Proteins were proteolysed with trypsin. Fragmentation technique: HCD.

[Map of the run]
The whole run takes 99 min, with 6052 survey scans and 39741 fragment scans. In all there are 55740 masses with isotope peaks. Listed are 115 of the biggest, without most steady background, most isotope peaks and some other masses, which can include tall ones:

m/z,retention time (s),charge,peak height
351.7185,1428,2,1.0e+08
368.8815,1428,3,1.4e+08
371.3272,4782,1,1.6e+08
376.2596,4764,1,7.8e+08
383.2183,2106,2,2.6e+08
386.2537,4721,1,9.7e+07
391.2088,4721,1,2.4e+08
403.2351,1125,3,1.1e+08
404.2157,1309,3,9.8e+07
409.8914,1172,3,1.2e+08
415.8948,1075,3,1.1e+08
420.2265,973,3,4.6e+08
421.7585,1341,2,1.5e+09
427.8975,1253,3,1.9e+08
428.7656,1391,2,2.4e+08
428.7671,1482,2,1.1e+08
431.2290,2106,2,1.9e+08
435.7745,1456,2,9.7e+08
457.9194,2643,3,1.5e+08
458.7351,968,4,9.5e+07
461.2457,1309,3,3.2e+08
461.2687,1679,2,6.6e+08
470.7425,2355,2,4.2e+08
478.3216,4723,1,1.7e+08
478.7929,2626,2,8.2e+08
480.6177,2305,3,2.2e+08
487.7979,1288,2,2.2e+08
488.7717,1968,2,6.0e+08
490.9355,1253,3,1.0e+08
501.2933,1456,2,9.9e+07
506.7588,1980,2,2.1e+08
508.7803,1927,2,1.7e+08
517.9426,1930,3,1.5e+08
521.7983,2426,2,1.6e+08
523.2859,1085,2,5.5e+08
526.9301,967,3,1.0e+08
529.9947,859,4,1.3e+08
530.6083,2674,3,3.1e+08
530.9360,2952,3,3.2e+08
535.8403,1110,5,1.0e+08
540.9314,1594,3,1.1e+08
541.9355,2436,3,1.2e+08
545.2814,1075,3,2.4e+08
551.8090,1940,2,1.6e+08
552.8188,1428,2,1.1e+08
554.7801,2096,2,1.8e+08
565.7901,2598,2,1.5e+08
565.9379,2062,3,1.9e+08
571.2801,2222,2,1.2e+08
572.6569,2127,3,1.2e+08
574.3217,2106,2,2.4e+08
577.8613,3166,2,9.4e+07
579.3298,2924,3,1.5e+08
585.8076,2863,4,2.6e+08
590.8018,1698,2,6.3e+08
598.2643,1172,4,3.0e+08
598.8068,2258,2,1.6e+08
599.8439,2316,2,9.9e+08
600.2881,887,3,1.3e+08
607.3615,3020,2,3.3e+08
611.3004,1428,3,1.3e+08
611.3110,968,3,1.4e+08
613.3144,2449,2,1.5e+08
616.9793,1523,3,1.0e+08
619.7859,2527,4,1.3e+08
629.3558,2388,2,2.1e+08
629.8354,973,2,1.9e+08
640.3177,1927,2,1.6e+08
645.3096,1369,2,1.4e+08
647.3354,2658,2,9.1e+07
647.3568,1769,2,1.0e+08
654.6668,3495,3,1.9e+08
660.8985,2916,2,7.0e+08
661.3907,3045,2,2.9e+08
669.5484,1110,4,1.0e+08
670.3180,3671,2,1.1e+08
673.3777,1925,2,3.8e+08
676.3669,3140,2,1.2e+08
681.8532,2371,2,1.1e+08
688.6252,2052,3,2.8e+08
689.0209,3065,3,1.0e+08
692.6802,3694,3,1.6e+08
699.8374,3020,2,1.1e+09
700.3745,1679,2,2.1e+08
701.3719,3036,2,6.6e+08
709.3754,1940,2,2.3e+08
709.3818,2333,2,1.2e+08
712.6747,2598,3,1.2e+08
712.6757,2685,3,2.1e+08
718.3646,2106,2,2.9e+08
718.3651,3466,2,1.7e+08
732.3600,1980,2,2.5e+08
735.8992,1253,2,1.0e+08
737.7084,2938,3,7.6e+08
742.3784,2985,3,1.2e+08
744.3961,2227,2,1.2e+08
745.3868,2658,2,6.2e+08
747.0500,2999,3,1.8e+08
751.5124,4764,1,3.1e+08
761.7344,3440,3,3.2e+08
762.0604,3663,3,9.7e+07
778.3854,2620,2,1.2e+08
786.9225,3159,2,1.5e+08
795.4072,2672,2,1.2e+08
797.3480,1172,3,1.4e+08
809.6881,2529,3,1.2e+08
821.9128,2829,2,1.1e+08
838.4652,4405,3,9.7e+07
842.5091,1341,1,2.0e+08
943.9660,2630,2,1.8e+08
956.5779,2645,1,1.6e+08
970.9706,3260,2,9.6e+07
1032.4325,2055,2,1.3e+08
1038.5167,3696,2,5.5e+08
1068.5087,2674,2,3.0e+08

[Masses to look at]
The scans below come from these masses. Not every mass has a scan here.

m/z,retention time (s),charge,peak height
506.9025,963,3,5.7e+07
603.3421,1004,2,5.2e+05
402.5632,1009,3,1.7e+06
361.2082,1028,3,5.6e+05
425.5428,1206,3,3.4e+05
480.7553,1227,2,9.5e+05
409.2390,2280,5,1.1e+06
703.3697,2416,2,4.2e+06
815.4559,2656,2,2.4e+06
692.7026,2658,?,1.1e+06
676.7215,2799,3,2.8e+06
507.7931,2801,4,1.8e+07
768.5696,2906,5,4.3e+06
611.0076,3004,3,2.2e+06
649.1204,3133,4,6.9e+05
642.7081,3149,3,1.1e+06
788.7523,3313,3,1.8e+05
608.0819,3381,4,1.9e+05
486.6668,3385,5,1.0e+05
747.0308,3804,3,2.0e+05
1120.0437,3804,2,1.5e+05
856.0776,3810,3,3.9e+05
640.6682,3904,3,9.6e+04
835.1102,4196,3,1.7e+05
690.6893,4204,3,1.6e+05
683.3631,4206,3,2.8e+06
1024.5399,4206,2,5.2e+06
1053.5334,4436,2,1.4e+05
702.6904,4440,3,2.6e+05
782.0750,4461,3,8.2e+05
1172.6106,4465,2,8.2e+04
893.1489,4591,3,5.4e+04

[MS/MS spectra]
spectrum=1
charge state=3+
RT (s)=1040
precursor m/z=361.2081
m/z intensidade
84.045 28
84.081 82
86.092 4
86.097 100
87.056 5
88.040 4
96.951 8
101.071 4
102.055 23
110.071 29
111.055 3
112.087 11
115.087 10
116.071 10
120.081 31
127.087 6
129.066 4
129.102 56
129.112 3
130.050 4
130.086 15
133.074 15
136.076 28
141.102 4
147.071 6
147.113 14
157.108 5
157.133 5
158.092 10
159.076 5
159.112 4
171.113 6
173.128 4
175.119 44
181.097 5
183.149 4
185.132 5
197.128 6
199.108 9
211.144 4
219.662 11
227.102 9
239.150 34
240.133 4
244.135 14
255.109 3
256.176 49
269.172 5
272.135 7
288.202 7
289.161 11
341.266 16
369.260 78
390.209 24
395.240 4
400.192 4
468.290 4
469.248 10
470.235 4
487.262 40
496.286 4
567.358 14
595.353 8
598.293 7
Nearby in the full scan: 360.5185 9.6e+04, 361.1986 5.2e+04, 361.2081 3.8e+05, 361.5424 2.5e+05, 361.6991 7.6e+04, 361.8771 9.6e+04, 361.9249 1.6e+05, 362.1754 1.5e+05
Fragment annotation:
175.12 → y1+ +R
289.16 → y2+ +N
390.21 → y3+ +T
487.26 → y4+ +P
244.14 → y4++
256.18 → b2+ +VR
369.26 → b3+ +I
185.13 → b3++
595.35 → b5+ +PE
157.11 → y1-H2O+
158.09 → y1-NH3+
272.14 → y2-NH3+
469.25 → y4-H2O+
470.24 → y4-NH3+
598.29 → y5-H2O+
239.15 → b2-NH3+
120.08 → b2-NH3++
341.27 → a3+
567.36 → a5+
171.11 → internal-PT-CO
181.10 → internal-PT-H2O
183.15 → internal-IP-CO
199.11 → internal-PT
211.14 → internal-IP
227.10 → internal-PE
496.29 → internal-RIPE
84.05 → Imm-E-H2O
86.10 → Imm-L/I
87.06 → Imm-N
102.06 → Imm-E
112.09 → Imm-R-NH3
129.11 → Imm-R
Call: VRIPEPTNR
How sure: 0.99

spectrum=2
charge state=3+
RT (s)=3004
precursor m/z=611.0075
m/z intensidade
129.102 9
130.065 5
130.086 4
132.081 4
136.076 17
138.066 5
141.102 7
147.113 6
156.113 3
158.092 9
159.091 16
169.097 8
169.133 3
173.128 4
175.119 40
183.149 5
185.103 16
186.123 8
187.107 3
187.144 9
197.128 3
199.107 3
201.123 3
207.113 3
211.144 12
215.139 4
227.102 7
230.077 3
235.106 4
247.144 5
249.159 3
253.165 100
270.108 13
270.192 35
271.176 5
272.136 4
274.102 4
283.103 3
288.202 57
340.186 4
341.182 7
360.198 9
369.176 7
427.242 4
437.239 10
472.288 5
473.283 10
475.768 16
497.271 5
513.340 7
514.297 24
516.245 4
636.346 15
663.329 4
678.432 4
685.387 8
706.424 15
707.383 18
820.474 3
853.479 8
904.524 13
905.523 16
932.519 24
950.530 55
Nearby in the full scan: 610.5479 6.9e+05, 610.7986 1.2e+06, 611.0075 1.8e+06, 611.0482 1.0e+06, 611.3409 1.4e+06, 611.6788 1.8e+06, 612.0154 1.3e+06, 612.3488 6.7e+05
Fragment annotation:
175.12 → y1+ +R
360.20 → y3+ +AN
473.28 → y4+ +L
636.35 → y5+ +Y
707.38 → y6+ +A
820.47 → y7+ +I
274.10 → b3+ +GDT
685.39 → b6+ +IK(cam)L
853.48 → b8+ +PA
427.24 → b8++
158.09 → y1-NH3+
272.14 → y2-NH3+
369.18 → b4-H2O+
497.27 → b10-H2O++
513.34 → internal-TIK(cam)L
136.08 → Imm-Y
Call: GDTIK(cam)LPAGTIAYLANR
How sure: 0.55
Could also be: (cam)-GDTIKLPAGTIAYLANR, 0.15
Localization is not certain.

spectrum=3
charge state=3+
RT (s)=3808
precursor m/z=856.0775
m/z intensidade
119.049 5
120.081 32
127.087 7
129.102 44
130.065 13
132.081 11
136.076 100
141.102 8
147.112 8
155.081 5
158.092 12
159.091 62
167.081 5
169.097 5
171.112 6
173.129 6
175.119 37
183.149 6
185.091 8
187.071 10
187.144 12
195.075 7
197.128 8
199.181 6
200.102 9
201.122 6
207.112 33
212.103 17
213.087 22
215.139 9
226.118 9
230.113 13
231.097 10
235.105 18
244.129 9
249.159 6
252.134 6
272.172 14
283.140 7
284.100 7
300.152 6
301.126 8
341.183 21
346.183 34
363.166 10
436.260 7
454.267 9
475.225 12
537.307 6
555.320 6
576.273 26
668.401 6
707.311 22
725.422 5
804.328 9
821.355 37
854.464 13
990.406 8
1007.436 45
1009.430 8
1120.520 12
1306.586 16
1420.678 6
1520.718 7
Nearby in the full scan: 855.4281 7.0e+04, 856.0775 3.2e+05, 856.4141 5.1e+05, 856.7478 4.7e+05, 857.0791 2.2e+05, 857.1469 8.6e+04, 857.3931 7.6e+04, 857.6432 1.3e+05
Fragment annotation:
175.12 → y1+ +R
346.18 → y3+ +GN
475.23 → y4+ +E
576.27 → y5+ +T
707.31 → y6+ +M
821.36 → y7+ +N
1007.44 → y8+ +W
1120.52 → y9+ +I
1306.59 → y11+ +GE
1520.72 → y13+ +TL
235.11 → b2+ +YA
363.17 → b3+ +Q
158.09 → y1-NH3+
804.33 → y7-NH3+
990.41 → y8-NH3+
207.11 → a2+
171.11 → internal-LG
185.09 → internal-PD-CO
187.07 → internal-GE
187.14 → internal-LT-CO
197.13 → internal-LT-H2O
200.10 → internal-AQ
212.10 → internal-QT-H2O
213.09 → internal-PD
215.14 → internal-LT
230.11 → internal-QT
231.10 → internal-TE
244.13 → internal-DK
300.15 → internal-LGE
341.18 → internal-PDK
454.27 → internal-PDKL
668.40 → internal-PDKLTL
136.08 → Imm-Y
159.09 → Imm-W
Call: YAQTEPDKLTLGEIWNMTEGNR
How sure: 0.99

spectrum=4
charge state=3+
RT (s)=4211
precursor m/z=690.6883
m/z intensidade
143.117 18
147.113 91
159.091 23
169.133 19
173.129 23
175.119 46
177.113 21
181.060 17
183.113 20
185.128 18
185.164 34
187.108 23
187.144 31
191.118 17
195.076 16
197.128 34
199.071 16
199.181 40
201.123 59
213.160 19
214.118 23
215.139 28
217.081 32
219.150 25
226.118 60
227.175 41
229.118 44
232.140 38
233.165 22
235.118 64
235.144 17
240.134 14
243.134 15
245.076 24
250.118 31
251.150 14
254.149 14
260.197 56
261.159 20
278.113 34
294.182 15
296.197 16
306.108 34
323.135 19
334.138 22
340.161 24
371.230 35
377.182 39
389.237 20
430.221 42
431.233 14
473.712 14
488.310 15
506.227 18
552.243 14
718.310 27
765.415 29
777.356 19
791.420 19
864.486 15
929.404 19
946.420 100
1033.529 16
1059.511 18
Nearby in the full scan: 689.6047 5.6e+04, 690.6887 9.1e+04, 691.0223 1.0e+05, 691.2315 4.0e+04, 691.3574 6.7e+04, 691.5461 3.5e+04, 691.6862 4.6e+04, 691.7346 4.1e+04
Fragment annotation:
147.11 → y1+ +K
260.20 → y2+ +I
389.24 → y3+ +E
488.31 → y4+ +V
765.42 → y6+ +NY
864.49 → y7+ +V
340.16 → b3+ +NPQ
718.31 → b6+ +LQD(na)
946.42 → b8+ +LD
1059.51 → b9+ +I
371.23 → y3-H2O+
195.08 → b2-NH3+
323.14 → b3-NH3+
929.40 → b8-NH3+
377.18 → internal-VNY
506.23 → internal-NYVE
Call: NPQLQDLDIFVNYVEIK with a sodium ion in place of a proton (+21.982 Da); the site is not settled
How sure: 0.90

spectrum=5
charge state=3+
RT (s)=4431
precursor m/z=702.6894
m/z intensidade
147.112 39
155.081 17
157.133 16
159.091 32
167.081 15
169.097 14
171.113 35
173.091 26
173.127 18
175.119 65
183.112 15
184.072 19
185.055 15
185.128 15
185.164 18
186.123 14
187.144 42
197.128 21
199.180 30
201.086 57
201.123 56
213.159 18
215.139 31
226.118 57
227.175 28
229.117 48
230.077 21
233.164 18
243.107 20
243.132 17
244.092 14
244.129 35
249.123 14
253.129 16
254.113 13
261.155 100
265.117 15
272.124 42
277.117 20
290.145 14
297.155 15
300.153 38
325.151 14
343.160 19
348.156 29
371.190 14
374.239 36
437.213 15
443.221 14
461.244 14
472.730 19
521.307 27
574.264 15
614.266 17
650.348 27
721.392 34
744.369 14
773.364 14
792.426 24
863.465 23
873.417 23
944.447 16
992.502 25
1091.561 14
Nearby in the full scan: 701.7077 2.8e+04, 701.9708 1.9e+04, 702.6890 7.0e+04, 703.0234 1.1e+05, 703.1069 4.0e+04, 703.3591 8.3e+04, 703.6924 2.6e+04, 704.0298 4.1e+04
Fragment annotation:
147.11 → y1+ +K
261.16 → y2+ +N
374.24 → y3+ +L
521.31 → y4+ +F
650.35 → y5+ +E
721.39 → y6+ +A
792.43 → y7+ +A
863.47 → y8+ +A
992.50 → y9+ +E
1091.56 → y10+ +V
201.12 → b2+ +LS
443.22 → b4+ +NQ
574.26 → b5+ +M
744.37 → b7+ +GL
873.42 → b8+ +E
944.45 → b9+ +A
244.13 → y2-NH3+
183.11 → b2-H2O+
297.16 → b3-H2O+
614.27 → b6-NH3+
173.13 → a2+
254.11 → internal-EAA-H2O
272.12 → internal-EAA
300.15 → internal-GLE
343.16 → internal-EAAA
348.16 → internal-AEF
371.19 → internal-GLEA
Call: LSNQMGLEAAVEAAAEFLNK
How sure: 0.99

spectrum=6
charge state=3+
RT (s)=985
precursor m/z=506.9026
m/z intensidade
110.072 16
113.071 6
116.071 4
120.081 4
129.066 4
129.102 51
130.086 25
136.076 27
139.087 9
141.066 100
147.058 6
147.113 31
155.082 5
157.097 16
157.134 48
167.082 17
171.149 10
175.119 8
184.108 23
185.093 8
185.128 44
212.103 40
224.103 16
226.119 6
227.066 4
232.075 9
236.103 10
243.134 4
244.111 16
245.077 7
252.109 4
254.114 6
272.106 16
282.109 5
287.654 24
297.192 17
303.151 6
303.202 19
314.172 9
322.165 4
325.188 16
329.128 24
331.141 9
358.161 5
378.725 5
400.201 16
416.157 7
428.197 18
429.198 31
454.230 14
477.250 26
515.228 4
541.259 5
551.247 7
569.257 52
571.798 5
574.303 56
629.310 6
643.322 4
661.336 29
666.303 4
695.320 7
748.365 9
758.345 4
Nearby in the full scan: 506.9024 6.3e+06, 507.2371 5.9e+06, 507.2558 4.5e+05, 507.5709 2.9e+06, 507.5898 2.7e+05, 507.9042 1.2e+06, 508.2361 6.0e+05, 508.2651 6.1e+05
Fragment annotation:
147.11 → y1+ +K
129.10 → y1-H2O+
130.09 → y1-NH3+
136.08 → Imm-Y
Call: EKTNEYADYAGEK via the M+1 peak
How sure: 0.35

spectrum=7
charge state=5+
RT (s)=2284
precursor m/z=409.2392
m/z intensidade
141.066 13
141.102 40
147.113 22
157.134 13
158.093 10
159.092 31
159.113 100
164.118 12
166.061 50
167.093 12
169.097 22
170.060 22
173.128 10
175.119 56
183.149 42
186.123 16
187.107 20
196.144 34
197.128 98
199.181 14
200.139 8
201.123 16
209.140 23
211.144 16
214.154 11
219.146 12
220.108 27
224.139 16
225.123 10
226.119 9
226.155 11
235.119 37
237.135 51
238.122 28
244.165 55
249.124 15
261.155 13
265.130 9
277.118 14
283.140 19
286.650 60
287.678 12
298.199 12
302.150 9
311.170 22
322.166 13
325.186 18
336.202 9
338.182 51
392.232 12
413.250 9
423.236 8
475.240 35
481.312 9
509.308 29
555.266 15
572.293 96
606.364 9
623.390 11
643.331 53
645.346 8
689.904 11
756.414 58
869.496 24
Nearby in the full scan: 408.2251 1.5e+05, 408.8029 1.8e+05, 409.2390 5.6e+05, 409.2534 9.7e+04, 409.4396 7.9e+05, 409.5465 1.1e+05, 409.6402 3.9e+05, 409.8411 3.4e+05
Fragment annotation:
175.12 → y1+ +R
338.18 → y2+ +Y
475.24 → y3+ +H
238.12 → y3++
572.29 → y4+ +P
286.65 → y4++
643.33 → y5+ +A
322.17 → y5++
756.41 → y6+ +L
869.50 → y7+ +L
689.90 → y11++
158.09 → y1-NH3+
555.27 → y4-NH3+
224.14 → b2-H2O+
225.12 → b2-NH3+
311.17 → b3-H2O+
509.31 → b5-H2O+
214.15 → a2+
325.19 → internal-PIN
336.20 → internal-VVH
413.25 → internal-INK(cam)
423.24 → internal-SVVH
623.39 → internal-PINK(cam)L
Call: QLSVVHPINK(cam)LLAPHYR
How sure: 0.65
Could also be: QLSVVH(cam)PINKLLAPHYR, 0.05
Localization is not certain.

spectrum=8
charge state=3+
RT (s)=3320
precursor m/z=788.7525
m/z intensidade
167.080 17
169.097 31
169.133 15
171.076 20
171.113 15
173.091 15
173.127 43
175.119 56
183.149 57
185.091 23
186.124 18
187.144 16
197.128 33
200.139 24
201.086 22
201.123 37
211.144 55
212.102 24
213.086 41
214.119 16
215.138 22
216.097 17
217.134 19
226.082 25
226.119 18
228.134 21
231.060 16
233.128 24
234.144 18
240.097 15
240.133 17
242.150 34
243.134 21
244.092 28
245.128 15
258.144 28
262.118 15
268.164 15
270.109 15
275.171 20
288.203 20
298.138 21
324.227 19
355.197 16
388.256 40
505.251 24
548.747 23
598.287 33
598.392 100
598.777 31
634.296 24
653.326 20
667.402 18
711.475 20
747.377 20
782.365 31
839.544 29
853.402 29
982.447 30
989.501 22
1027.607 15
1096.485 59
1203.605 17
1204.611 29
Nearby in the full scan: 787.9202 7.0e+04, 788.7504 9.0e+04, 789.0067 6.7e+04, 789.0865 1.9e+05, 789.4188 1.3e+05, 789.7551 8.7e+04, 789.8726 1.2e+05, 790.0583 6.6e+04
Fragment annotation:
275.17 → y2+ +QK
388.26 → y3+ +L
598.39 → y5+ +PI
711.48 → y6+ +L
1027.61 → y10+
197.13 → b2+ +VP
268.16 → b3+ +A
653.33 → b6+ +EQQ
782.37 → b7+ +E
853.40 → b8+ +A
982.45 → b9+ +E
1096.49 → b10+ +N
258.14 → y2-NH3+
169.13 → a2+
242.15 → internal-VAA
298.14 → internal-PAE
324.23 → internal-LPI
Call: VPAEQQEAENVAASTGALPILQK
How sure: 0.99

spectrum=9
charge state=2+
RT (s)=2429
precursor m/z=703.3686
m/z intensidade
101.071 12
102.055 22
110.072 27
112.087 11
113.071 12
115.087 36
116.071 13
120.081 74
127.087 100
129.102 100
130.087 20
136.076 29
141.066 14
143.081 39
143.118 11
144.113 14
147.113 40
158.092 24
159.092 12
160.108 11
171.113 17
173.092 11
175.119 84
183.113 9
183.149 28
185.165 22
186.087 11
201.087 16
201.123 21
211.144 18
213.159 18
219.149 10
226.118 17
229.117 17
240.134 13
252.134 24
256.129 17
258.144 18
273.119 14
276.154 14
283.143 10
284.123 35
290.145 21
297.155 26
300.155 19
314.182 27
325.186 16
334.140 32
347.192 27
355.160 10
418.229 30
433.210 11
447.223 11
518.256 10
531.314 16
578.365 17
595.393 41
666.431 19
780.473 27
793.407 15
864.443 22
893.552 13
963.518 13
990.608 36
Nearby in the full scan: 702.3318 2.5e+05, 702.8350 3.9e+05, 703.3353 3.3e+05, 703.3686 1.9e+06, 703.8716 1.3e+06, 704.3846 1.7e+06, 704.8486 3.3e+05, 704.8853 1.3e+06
Fragment annotation:
147.11 → y1+ +K
276.15 → y2+ +E
347.19 → y3+ +A
418.23 → y4+ +A
531.31 → y5+ +I
793.41 → y7+ +FD
864.44 → y8+ +A
963.52 → y9+ +V
143.08 → b2+ +AA
314.18 → b3+ +K(carb)
129.10 → y1-H2O+
130.09 → y1-NH3+
258.14 → y2-H2O+
297.16 → b3-NH3+
115.09 → a2+
300.16 → internal-EVA
334.14 → internal-AFD
433.21 → internal-VAFD
447.22 → internal-EVAF
102.06 → Imm-E
120.08 → Imm-F
Call: AAK(carb)EVAFDIAAEK
How sure: 0.80
Could also be: (carb)-AAKEVAFDIAAEK, 0.10
Localization is not certain.

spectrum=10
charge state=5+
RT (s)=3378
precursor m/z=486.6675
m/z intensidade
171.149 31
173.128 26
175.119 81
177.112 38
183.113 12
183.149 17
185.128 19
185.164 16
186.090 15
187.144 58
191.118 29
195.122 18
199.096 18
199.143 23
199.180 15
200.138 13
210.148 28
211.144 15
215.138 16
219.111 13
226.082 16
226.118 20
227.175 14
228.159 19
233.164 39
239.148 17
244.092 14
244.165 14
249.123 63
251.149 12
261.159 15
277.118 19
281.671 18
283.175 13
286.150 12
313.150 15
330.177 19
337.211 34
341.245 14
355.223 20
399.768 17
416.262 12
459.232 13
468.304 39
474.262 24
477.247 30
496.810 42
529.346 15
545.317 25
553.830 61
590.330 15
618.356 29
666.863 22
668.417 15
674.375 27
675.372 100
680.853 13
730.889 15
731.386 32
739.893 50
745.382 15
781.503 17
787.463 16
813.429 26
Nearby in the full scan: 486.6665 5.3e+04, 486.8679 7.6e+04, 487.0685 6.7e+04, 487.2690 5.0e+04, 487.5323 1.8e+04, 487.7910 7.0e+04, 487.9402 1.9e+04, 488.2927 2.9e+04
Fragment annotation:
175.12 → y1+ +R
416.26 → y3+ +LQ
529.35 → y4+ +L
399.77 → y6++ +IR
468.30 → y7++ +H
496.81 → y8++ +G
553.83 → y9++ +N
618.36 → y10++ +E
675.37 → y11++ +N
739.89 → y12++ +E
813.43 → y13++ +F
330.18 → b3+ +SNK
477.25 → b4+ +F
590.33 → b5+ +L
286.15 → y2-NH3+
668.42 → y5-NH3+
781.50 → y6-NH3+
545.32 → y9-NH3++
666.86 → y11-NH3++
730.89 → y12-H2O++
731.39 → y12-NH3++
313.15 → b3-NH3+
459.23 → b4-H2O+
187.14 → internal-LT-CO
199.18 → internal-LL-CO
215.14 → internal-LT
226.08 → internal-EN-H2O
227.18 → internal-LL
233.16 → internal-FL-CO
244.09 → internal-EN
249.12 → internal-FE-CO
251.15 → internal-HI
261.16 → internal-FL
277.12 → internal-FE
Call: SNKFLTLFENENGHIRLLQR
How sure: 0.99

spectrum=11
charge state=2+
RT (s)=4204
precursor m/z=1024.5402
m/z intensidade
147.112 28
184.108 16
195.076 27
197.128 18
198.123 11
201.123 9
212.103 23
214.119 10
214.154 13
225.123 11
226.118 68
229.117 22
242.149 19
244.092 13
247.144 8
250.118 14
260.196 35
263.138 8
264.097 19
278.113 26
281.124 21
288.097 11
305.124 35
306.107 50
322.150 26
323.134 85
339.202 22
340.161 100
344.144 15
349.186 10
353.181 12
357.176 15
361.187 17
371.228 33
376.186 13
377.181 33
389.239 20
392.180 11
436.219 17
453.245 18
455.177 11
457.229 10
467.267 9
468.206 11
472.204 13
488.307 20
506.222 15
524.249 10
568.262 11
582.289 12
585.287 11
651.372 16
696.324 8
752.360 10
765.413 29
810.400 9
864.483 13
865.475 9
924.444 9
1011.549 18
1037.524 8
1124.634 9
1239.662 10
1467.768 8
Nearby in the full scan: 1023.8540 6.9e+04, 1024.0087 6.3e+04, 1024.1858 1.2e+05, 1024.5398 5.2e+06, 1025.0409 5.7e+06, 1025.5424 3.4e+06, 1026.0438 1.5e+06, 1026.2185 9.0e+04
Compared with scan 4, this peptide measures about 21.98 Da lighter. Recurring here: scan 4's b3+, y1+, y2+, y3+, y4+, y6+ and y7+. Shifted by that mass: scan 4's b6+ to 696.32, b8+ to 924.44, b9+ to 1037.52.
Fragment annotation:
147.11 → y1+ +K
260.20 → y2+ +I
389.24 → y3+ +E
488.31 → y4+ +V
651.37 → y5+ +Y
765.41 → y6+ +N
864.48 → y7+ +V
1011.55 → y8+ +F
1124.63 → y9+ +I
1239.66 → y10+ +D
1467.77 → y12+ +DL
212.10 → b2+ +NP
340.16 → b3+ +Q
453.25 → b4+ +L
696.32 → b6+ +QD
924.44 → b8+ +LD
1037.52 → b9+ +I
371.23 → y3-H2O+
195.08 → b2-NH3+
322.15 → b3-H2O+
323.13 → b3-NH3+
436.22 → b4-NH3+
184.11 → a2+
198.12 → internal-PQ-CO
201.12 → internal-DL-CO
214.12 → internal-VN
214.15 → internal-QL-CO
226.12 → internal-PQ
229.12 → internal-DL
242.15 → internal-QL
244.09 → internal-QD
247.14 → internal-FV
250.12 → internal-NY-CO
263.14 → internal-YV
278.11 → internal-NY
339.20 → internal-PQL
344.14 → internal-DLD
357.18 → internal-LQD
361.19 → internal-FVN
376.19 → internal-DIF
377.18 → internal-VNY
392.18 → internal-YVE
457.23 → internal-DLDI
472.20 → internal-QDLD
506.22 → internal-NYVE
524.25 → internal-FVNY
582.29 → internal-PQLQD
Call: NPQLQDLDIFVNYVEIK
How sure: 0.99

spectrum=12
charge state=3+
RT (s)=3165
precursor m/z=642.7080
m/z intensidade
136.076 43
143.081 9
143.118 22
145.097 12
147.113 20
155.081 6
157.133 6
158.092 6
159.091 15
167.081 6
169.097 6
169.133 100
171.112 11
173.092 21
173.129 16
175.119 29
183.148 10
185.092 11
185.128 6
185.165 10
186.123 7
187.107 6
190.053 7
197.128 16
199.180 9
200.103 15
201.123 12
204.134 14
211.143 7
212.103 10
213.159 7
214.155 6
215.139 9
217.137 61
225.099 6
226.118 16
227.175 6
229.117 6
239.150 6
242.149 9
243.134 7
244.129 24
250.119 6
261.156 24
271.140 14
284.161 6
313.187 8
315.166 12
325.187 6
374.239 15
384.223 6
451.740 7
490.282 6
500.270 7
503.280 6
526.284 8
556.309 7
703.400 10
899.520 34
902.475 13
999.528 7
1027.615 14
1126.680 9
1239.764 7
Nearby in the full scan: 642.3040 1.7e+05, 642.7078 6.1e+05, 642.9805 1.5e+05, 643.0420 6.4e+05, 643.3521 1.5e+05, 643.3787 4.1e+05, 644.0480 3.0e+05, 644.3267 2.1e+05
Fragment annotation:
147.11 → y1+ +K
204.13 → y2+ +G
261.16 → y3+ +G
374.24 → y4+ +L
503.28 → y5+ +E
703.40 → y7+ +SL
1126.68 → y11+
1239.76 → y12+ +L
186.12 → y2-H2O+
187.11 → y2-NH3+
244.13 → y3-NH3+
217.14 → a2+
271.14 → internal-AAQ
284.16 → internal-PVS
313.19 → internal-AQL
315.17 → internal-TAAA
384.22 → internal-AAQL
526.28 → internal-PVSLE
Call: IMTAAAQLVKPVSLELGGK
How sure: 0.95

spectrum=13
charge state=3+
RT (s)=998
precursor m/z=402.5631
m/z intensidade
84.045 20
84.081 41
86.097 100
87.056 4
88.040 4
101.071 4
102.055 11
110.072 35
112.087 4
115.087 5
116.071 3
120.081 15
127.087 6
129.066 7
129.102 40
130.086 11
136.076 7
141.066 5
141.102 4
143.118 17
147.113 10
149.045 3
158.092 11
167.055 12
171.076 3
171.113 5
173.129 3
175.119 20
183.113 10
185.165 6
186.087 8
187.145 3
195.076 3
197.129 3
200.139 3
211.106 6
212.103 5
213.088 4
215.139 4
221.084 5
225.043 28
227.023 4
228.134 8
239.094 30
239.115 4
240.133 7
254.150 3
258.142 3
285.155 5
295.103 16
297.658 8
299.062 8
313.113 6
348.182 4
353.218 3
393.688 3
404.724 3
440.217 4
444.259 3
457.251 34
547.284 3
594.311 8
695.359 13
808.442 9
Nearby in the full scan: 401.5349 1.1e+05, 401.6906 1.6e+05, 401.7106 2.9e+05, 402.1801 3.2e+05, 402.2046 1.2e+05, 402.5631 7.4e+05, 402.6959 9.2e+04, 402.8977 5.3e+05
Fragment annotation:
175.12 → y1+ +R
457.25 → y4+ +PNA
594.31 → y5+ +H
297.66 → y5++
695.36 → y6+ +T
348.18 → y6++
808.44 → y7+ +I
404.72 → y7++
228.13 → b2+ +LN
158.09 → y1-NH3+
211.11 → b2-NH3+
200.14 → a2+
285.16 → internal-NAV
86.10 → Imm-L/I
87.06 → Imm-N
110.07 → Imm-H
112.09 → Imm-R-NH3
Call: LNAVITHPNAR
How sure: 0.99

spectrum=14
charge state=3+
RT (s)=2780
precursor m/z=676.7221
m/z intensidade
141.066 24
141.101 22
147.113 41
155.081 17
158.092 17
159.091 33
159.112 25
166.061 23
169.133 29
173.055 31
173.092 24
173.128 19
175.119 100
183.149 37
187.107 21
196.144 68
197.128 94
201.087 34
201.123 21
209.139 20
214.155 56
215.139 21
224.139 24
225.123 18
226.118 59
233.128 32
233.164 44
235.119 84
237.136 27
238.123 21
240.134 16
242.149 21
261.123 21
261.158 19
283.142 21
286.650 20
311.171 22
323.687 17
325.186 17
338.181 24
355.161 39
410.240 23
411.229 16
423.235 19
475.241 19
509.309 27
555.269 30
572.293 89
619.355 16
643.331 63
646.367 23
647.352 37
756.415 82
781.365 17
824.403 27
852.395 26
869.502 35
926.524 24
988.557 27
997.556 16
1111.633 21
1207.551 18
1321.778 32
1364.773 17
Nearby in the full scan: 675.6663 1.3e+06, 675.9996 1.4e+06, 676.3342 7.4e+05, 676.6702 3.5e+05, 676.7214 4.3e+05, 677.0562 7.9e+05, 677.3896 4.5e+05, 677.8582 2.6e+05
Fragment annotation:
175.12 → y1+ +R
338.18 → y2+ +Y
475.24 → y3+ +H
238.12 → y3++
572.29 → y4+ +P
286.65 → y4++
643.33 → y5+ +A
756.42 → y6+ +L
869.50 → y7+ +L
1364.77 → y11+
242.15 → b2+ +QL
988.56 → b9+
158.09 → y1-NH3+
555.27 → y4-NH3+
224.14 → b2-H2O+
225.12 → b2-NH3+
311.17 → b3-H2O+
410.24 → b4-H2O+
509.31 → b5-H2O+
646.37 → b6-H2O+
647.35 → b6-NH3+
323.69 → b6-H2O++
214.16 → a2+
159.11 → internal-SV-CO
173.13 → internal-LS-CO
187.11 → internal-SV
201.12 → internal-LS
209.14 → internal-VH-CO
235.12 → internal-HP
237.14 → internal-VH
325.19 → internal-PIN
423.24 → internal-SVVH
Call: QLSVVHPINK(carb)LLAPHYR
How sure: 0.90

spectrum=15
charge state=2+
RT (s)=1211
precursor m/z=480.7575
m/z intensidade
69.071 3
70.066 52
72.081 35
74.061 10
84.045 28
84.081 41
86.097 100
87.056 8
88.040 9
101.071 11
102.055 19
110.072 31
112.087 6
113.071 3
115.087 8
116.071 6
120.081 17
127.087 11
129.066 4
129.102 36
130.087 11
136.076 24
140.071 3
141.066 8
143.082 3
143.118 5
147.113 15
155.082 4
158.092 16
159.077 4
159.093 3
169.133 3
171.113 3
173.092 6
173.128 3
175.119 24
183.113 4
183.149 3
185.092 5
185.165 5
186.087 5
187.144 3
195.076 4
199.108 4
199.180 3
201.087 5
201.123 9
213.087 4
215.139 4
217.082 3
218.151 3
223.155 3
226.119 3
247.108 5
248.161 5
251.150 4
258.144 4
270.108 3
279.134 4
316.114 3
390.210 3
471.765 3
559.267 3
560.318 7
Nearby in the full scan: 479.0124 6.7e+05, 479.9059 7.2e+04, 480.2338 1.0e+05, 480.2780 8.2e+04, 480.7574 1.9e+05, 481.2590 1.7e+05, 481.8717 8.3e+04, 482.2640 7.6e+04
Fragment annotation:
175.12 → y1+ +R
390.21 → y3+ +TN
560.32 → y5+ +GL
158.09 → y1-NH3+
213.09 → b2-H2O+
270.11 → b3-H2O+
102.06 → a1+
74.06 → Imm-T
84.05 → Imm-E-H2O
86.10 → Imm-L/I
87.06 → Imm-N
112.09 → Imm-R-NH3
Call: ETGLGLTNR
How sure: 0.80

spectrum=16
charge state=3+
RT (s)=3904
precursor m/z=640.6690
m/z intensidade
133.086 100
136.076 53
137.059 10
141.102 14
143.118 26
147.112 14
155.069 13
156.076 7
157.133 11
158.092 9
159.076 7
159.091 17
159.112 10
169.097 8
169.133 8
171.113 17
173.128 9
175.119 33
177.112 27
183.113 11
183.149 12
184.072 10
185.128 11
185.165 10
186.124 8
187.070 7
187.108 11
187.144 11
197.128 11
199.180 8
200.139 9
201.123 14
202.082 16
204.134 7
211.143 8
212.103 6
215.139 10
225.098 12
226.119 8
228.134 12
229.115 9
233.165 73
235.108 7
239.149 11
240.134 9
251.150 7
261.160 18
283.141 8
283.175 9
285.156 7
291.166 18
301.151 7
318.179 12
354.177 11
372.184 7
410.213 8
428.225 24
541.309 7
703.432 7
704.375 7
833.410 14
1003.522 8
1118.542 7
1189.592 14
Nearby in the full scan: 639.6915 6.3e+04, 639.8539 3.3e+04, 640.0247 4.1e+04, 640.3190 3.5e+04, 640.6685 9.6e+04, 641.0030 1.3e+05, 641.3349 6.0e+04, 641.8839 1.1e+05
Fragment annotation:
147.11 → y1+ +K
204.13 → y2+ +G
291.17 → y3+ +S
428.23 → y4+ +H
541.31 → y5+ +L
704.38 → y6+ +Y
833.41 → y7+ +E
1003.52 → y9+ +AV
1118.54 → y10+ +D
1189.59 → y11+ +A
261.16 → b2+ +FI
318.18 → b3+ +G
186.12 → y2-H2O+
187.11 → y2-NH3+
410.21 → y4-H2O+
233.17 → a2+
283.14 → internal-NSV-H2O
285.16 → internal-GLN
301.15 → internal-NSV
372.18 → internal-GLNS
136.08 → Imm-Y
Call: FIGLNSVADAVEYLHSGK
How sure: 0.99

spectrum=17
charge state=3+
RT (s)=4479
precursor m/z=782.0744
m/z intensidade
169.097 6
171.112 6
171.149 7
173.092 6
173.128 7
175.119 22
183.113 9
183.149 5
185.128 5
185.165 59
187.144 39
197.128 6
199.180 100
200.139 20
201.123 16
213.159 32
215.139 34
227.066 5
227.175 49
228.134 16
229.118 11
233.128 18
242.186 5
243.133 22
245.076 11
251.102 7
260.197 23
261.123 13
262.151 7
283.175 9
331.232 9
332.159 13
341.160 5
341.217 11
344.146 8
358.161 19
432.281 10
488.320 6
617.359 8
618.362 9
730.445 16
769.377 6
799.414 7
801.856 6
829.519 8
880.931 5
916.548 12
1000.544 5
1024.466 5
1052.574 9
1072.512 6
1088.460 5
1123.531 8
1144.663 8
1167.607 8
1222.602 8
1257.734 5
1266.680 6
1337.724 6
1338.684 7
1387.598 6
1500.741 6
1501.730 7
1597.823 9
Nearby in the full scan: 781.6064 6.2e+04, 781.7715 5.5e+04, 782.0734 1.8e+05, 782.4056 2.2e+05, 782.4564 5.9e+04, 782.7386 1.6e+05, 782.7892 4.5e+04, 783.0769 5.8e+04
Fragment annotation:
260.20 → y2+ +IK
331.23 → y3+ +A
432.28 → y4+ +T
618.36 → y5+ +W
1167.61 → y10+
1266.68 → y11+ +V
1337.72 → y12+ +A
1597.82 → y14+ +PY
799.41 → y14++
880.93 → y15++ +Y
227.18 → b2+ +LL
242.19 → y2-H2O+
199.18 → a2+
332.16 → internal-PYA
358.16 → internal-IED
Call: LLIEDYPYAVDGLEIWTAIK plus a sodium ion in place of a proton (+21.982 Da), site not determined
How sure: 0.90

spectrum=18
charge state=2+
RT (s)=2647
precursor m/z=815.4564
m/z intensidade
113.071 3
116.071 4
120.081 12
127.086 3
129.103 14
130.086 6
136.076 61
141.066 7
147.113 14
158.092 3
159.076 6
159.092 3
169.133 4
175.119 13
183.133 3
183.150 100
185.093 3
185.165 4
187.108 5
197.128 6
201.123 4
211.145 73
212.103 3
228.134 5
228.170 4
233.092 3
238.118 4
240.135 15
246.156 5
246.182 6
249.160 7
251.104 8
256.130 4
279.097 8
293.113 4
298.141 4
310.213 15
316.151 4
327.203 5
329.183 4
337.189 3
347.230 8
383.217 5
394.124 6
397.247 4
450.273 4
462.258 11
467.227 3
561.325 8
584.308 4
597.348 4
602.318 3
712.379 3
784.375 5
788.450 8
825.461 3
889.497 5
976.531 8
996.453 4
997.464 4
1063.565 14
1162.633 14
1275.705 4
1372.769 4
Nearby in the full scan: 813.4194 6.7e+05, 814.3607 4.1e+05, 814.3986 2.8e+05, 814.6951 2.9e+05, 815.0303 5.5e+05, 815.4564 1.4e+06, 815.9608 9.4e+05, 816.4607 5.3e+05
Fragment annotation:
147.11 → y1+ +K
246.18 → y2+ +V
347.23 → y3+ +T
462.26 → y4+ +D
561.33 → y5+ +V
788.45 → y8+ +GGL
889.50 → y9+ +T
976.53 → y10+ +S
1063.57 → y11+ +S
1162.63 → y12+ +V
1275.71 → y13+ +I
1372.77 → y14+ +P
159.08 → b2+ +GT
129.10 → y1-H2O+
130.09 → y1-NH3+
228.17 → y2-H2O+
141.07 → b2-H2O+
240.14 → b3-H2O+
337.19 → b4-H2O+
450.27 → b5-H2O+
228.13 → internal-GGL
298.14 → internal-VDT-H2O
310.21 → internal-VPI
316.15 → internal-VDT
327.20 → internal-GGLV
329.18 → internal-TGGL
397.25 → internal-PIVS
Call: GTVPIVSSTGGLVDTVK
How sure: 0.99

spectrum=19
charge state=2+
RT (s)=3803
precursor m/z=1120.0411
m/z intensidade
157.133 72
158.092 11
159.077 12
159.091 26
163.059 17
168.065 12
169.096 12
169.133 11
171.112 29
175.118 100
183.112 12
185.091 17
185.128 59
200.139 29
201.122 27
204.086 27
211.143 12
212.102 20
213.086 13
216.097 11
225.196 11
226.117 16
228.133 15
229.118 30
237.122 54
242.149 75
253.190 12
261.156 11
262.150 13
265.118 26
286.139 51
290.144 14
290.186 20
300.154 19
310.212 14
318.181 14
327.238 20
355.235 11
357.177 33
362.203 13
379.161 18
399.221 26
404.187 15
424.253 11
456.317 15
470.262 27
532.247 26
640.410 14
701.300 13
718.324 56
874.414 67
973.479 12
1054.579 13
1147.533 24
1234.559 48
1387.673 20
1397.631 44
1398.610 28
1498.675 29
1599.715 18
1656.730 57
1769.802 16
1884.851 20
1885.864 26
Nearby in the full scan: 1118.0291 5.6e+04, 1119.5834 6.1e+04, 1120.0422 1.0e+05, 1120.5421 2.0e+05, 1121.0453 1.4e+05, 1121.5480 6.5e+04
Fragment annotation:
175.12 → y1+ +R
290.14 → y2+ +D
404.19 → y3+ +N
532.25 → y4+ +Q
718.32 → y5+ +W
874.41 → y7+ +GV
973.48 → y8+ +V
1147.53 → y9+ +C(pam)
1234.56 → y10+ +S
1397.63 → y11+ +Y
1498.68 → y12+ +T
1599.72 → y13+ +T
1656.73 → y14+ +G
1884.85 → y16+ +DL
185.13 → b2+ +AI
242.15 → b3+ +G
355.24 → b4+ +I
470.26 → b5+ +D
158.09 → y1-NH3+
701.30 → y5-NH3+
157.13 → a2+
327.24 → a4+
159.08 → internal-GT
171.11 → internal-IG
201.12 → internal-ID-CO
229.12 → internal-ID
237.12 → internal-TY-CO
265.12 → internal-TY
286.14 → internal-GID
399.22 → internal-IGID
159.09 → Imm-W
1885.86 → y16+ M+1
Call: AIGIDLGTTYSC(pam)VGVWQNDR
How sure: 0.90

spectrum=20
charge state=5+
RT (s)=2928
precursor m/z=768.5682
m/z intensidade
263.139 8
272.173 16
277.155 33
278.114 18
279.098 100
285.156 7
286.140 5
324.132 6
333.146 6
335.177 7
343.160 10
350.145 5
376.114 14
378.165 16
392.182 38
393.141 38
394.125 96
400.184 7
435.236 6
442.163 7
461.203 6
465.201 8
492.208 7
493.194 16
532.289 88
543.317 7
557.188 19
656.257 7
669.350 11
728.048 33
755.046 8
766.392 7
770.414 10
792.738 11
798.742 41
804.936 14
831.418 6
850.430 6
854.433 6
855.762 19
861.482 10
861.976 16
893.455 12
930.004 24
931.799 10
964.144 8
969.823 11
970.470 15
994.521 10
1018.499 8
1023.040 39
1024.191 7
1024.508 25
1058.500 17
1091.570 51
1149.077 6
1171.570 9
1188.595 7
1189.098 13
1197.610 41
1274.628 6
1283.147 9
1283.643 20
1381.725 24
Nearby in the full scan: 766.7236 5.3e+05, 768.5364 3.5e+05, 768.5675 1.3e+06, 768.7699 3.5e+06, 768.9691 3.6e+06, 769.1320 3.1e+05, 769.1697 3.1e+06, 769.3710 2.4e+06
Fragment annotation:
272.17 → y2+ +PR
435.24 → y3+ +Y
532.29 → y4+ +P
669.35 → y5+ +H
335.18 → y5++
1058.50 → y10+
1381.73 → y13+ +PIL
804.94 → y15++ +AR
861.48 → y16++ +L
930.00 → y17++ +H
994.52 → y18++ +E
1023.04 → y19++ +G
1091.57 → y20++ +H
728.05 → y20+++
1149.08 → y21++ +D
766.39 → y21+++
1197.61 → y22++ +P
798.74 → y22+++
1283.15 → y24++ +GN
855.76 → y24+++
893.46 → y25+++ +L
931.80 → y26+++ +D
969.82 → y27+++ +N
277.16 → b2+ +IY
392.18 → b3+ +D
1188.60 → y22-H2O++
1189.10 → y22-NH3++
1274.63 → y24-NH3++
263.14 → internal-VY
278.11 → internal-YN
279.10 → internal-YD
285.16 → internal-LGN
286.14 → internal-DLG
324.13 → internal-HGE
343.16 → internal-NDL
350.15 → internal-PDH
378.17 → internal-YDV
393.14 → internal-YND
394.13 → internal-DYD
400.18 → internal-NDLG
442.16 → internal-YDY
492.21 → internal-DVYN
493.19 → internal-DYDV
557.19 → internal-YDYD
861.98 → y16++ M+1
1283.64 → y24++ M+1
Call: IYDYDVYNDLGNPDHGEHLARPILGGSSTHPYPR
How sure: 0.99

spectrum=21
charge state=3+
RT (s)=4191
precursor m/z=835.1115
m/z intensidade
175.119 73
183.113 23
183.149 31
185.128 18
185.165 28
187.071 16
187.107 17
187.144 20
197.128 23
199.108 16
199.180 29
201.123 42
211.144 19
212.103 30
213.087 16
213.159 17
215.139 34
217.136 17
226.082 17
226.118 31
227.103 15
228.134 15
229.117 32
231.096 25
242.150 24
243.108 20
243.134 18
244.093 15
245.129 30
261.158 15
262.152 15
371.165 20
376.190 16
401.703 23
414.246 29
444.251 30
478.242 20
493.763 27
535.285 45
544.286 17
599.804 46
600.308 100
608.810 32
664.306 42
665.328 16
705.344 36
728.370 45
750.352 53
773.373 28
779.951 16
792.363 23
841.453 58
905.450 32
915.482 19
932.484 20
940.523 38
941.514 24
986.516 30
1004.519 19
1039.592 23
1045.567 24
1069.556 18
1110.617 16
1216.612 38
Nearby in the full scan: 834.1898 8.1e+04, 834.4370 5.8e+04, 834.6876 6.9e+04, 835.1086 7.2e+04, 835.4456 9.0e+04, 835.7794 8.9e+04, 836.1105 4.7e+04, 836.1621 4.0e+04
Fragment annotation:
175.12 → y1+ +R
478.24 → y4+ +GM(ox)V
664.31 → y6+ +GE
792.36 → y7+ +Q
905.45 → y8+ +L
1004.52 → y9+ +V
705.34 → b6+
401.70 → b7++ +P
915.48 → b8+ +L
986.52 → b9+ +A
493.76 → b9++
544.29 → b10++ +T
1216.61 → b11+ +E
608.81 → b11++
414.25 → y4-CH4SO+
600.31 → y6-CH4SO+
728.37 → y7-CH4SO+
841.45 → y8-CH4SO+
940.52 → y9-CH4SO+
1039.59 → y10-CH4SO+
1110.62 → y11-CH4SO+
1069.56 → b10-H2O+
535.29 → b10-H2O++
599.80 → b11-H2O++
226.08 → internal-GEG-H2O
244.09 → internal-GEG
Call: LGPHWNPLATEIAVVLQGEGM(ox)VR
How sure: 0.99

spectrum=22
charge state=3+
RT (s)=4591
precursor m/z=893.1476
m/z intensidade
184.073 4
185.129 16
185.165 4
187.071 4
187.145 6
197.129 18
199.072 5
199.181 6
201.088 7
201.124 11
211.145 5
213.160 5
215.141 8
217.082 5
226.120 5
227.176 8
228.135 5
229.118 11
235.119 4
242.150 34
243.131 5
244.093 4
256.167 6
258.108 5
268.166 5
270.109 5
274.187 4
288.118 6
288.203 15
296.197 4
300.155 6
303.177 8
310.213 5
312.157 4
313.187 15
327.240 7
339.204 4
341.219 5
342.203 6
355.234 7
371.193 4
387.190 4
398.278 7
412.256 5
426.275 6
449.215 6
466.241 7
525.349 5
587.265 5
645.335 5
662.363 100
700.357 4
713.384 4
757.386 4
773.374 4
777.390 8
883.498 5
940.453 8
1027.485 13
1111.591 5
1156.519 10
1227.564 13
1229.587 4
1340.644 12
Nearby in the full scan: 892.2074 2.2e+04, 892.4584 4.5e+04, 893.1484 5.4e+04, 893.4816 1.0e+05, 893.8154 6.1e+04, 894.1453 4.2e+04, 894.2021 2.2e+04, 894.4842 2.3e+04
Fragment annotation:
303.18 → y3+ +GAR
466.24 → y4+ +Y
662.36 → y6+ +PV
777.39 → y7+ +D
940.45 → y8+ +Y
1027.49 → y9+ +S
1156.52 → y10+ +E
1227.56 → y11+ +A
1340.64 → y12+ +L
242.15 → b3+ +GIA
355.23 → b4+ +L
426.28 → b5+ +A
1111.59 → b12+
449.22 → y4-NH3+
645.34 → y6-NH3+
327.24 → a4+
398.28 → a5+
185.13 → internal-IA
187.07 → internal-DA
197.13 → internal-PV
199.07 → internal-TD-H2O
199.18 → internal-LI-CO
201.09 → internal-AE
201.12 → internal-VT
217.08 → internal-TD
227.18 → internal-LI
229.12 → internal-LD
256.17 → internal-ALA
258.11 → internal-DAA
270.11 → internal-TDA-H2O
288.12 → internal-TDA
300.16 → internal-ALD
312.16 → internal-DPV
342.20 → internal-LDL
371.19 → internal-DAAL
387.19 → internal-AVTD
Call: GIALAVTDAALDLILAESYDPVYGAR
How sure: 0.90

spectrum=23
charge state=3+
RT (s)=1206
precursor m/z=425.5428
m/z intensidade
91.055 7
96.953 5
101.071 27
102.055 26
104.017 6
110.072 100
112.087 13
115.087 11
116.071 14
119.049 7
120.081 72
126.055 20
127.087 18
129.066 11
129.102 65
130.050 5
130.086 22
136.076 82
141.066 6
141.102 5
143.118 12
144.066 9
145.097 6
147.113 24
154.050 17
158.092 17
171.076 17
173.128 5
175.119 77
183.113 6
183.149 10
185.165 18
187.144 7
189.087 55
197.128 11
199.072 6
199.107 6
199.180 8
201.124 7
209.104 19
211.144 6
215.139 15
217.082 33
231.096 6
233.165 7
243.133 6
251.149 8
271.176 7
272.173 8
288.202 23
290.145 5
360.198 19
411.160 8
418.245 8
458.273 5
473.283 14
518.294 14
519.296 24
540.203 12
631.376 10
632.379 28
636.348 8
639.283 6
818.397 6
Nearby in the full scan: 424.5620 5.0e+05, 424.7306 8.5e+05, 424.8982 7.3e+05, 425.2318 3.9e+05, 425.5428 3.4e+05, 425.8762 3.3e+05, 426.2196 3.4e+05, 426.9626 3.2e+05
Fragment annotation:
175.12 → y1+ +R
360.20 → y3+ +GQ
473.28 → y4+ +L
636.35 → y5+ +Y
209.10 → b2+ +HA
411.16 → b4+ +SD
540.20 → b5+ +E
639.28 → b6+ +V
158.09 → y1-NH3+
101.07 → Imm-Q
102.06 → Imm-E
110.07 → Imm-H
112.09 → Imm-R-NH3
136.08 → Imm-Y
Call: HASDEVYLGQR
How sure: 0.99

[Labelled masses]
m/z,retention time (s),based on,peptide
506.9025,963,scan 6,EKTNEYADYAGEK via the M+1 peak (only a guess)
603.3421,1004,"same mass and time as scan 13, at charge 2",LNAVITHPNAR
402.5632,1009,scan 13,LNAVITHPNAR
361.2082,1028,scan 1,VRIPEPTNR
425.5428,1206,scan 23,HASDEVYLGQR
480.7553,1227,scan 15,ETGLGLTNR (uncertain)
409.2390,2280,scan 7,QLSVVHPINK(cam)LLAPHYR (uncertain)
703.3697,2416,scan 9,AAK(carb)EVAFDIAAEK (site uncertain)
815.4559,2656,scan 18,GTVPIVSSTGGLVDTVK
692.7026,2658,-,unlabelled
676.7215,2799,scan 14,QLSVVHPINK(carb)LLAPHYR
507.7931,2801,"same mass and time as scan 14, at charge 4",QLSVVHPINK(carb)LLAPHYR
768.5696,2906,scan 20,IYDYDVYNDLGNPDHGEHLARPILGGSSTHPYPR
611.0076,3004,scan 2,GDTIK(cam)LPAGTIAYLANR (uncertain)
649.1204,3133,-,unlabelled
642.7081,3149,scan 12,IMTAAAQLVKPVSLELGGK
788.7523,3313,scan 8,VPAEQQEAENVAASTGALPILQK
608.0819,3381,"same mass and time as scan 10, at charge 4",SNKFLTLFENENGHIRLLQR
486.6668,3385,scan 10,SNKFLTLFENENGHIRLLQR
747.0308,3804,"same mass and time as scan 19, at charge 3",AIGIDLGTTYSC(pam)VGVWQNDR
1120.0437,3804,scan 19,AIGIDLGTTYSC(pam)VGVWQNDR
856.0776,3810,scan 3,YAQTEPDKLTLGEIWNMTEGNR
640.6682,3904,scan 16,FIGLNSVADAVEYLHSGK
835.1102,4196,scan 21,LGPHWNPLATEIAVVLQGEGM(ox)VR
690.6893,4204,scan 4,NPQLQDLDIFVNYVEIK + a sodium ion in place of a proton (+21.982 Da) (site open)
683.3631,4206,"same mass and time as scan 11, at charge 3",NPQLQDLDIFVNYVEIK
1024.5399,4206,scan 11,NPQLQDLDIFVNYVEIK
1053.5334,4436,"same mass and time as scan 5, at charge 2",LSNQMGLEAAVEAAAEFLNK
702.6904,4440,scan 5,LSNQMGLEAAVEAAAEFLNK
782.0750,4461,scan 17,LLIEDYPYAVDGLEIWTAIK + a sodium ion in place of a proton (+21.982 Da) (site open)
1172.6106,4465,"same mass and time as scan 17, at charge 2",LLIEDYPYAVDGLEIWTAIK with a sodium ion in place of a proton (+21.982 Da); the site is not settled
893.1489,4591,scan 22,GIALAVTDAALDLILAESYDPVYGAR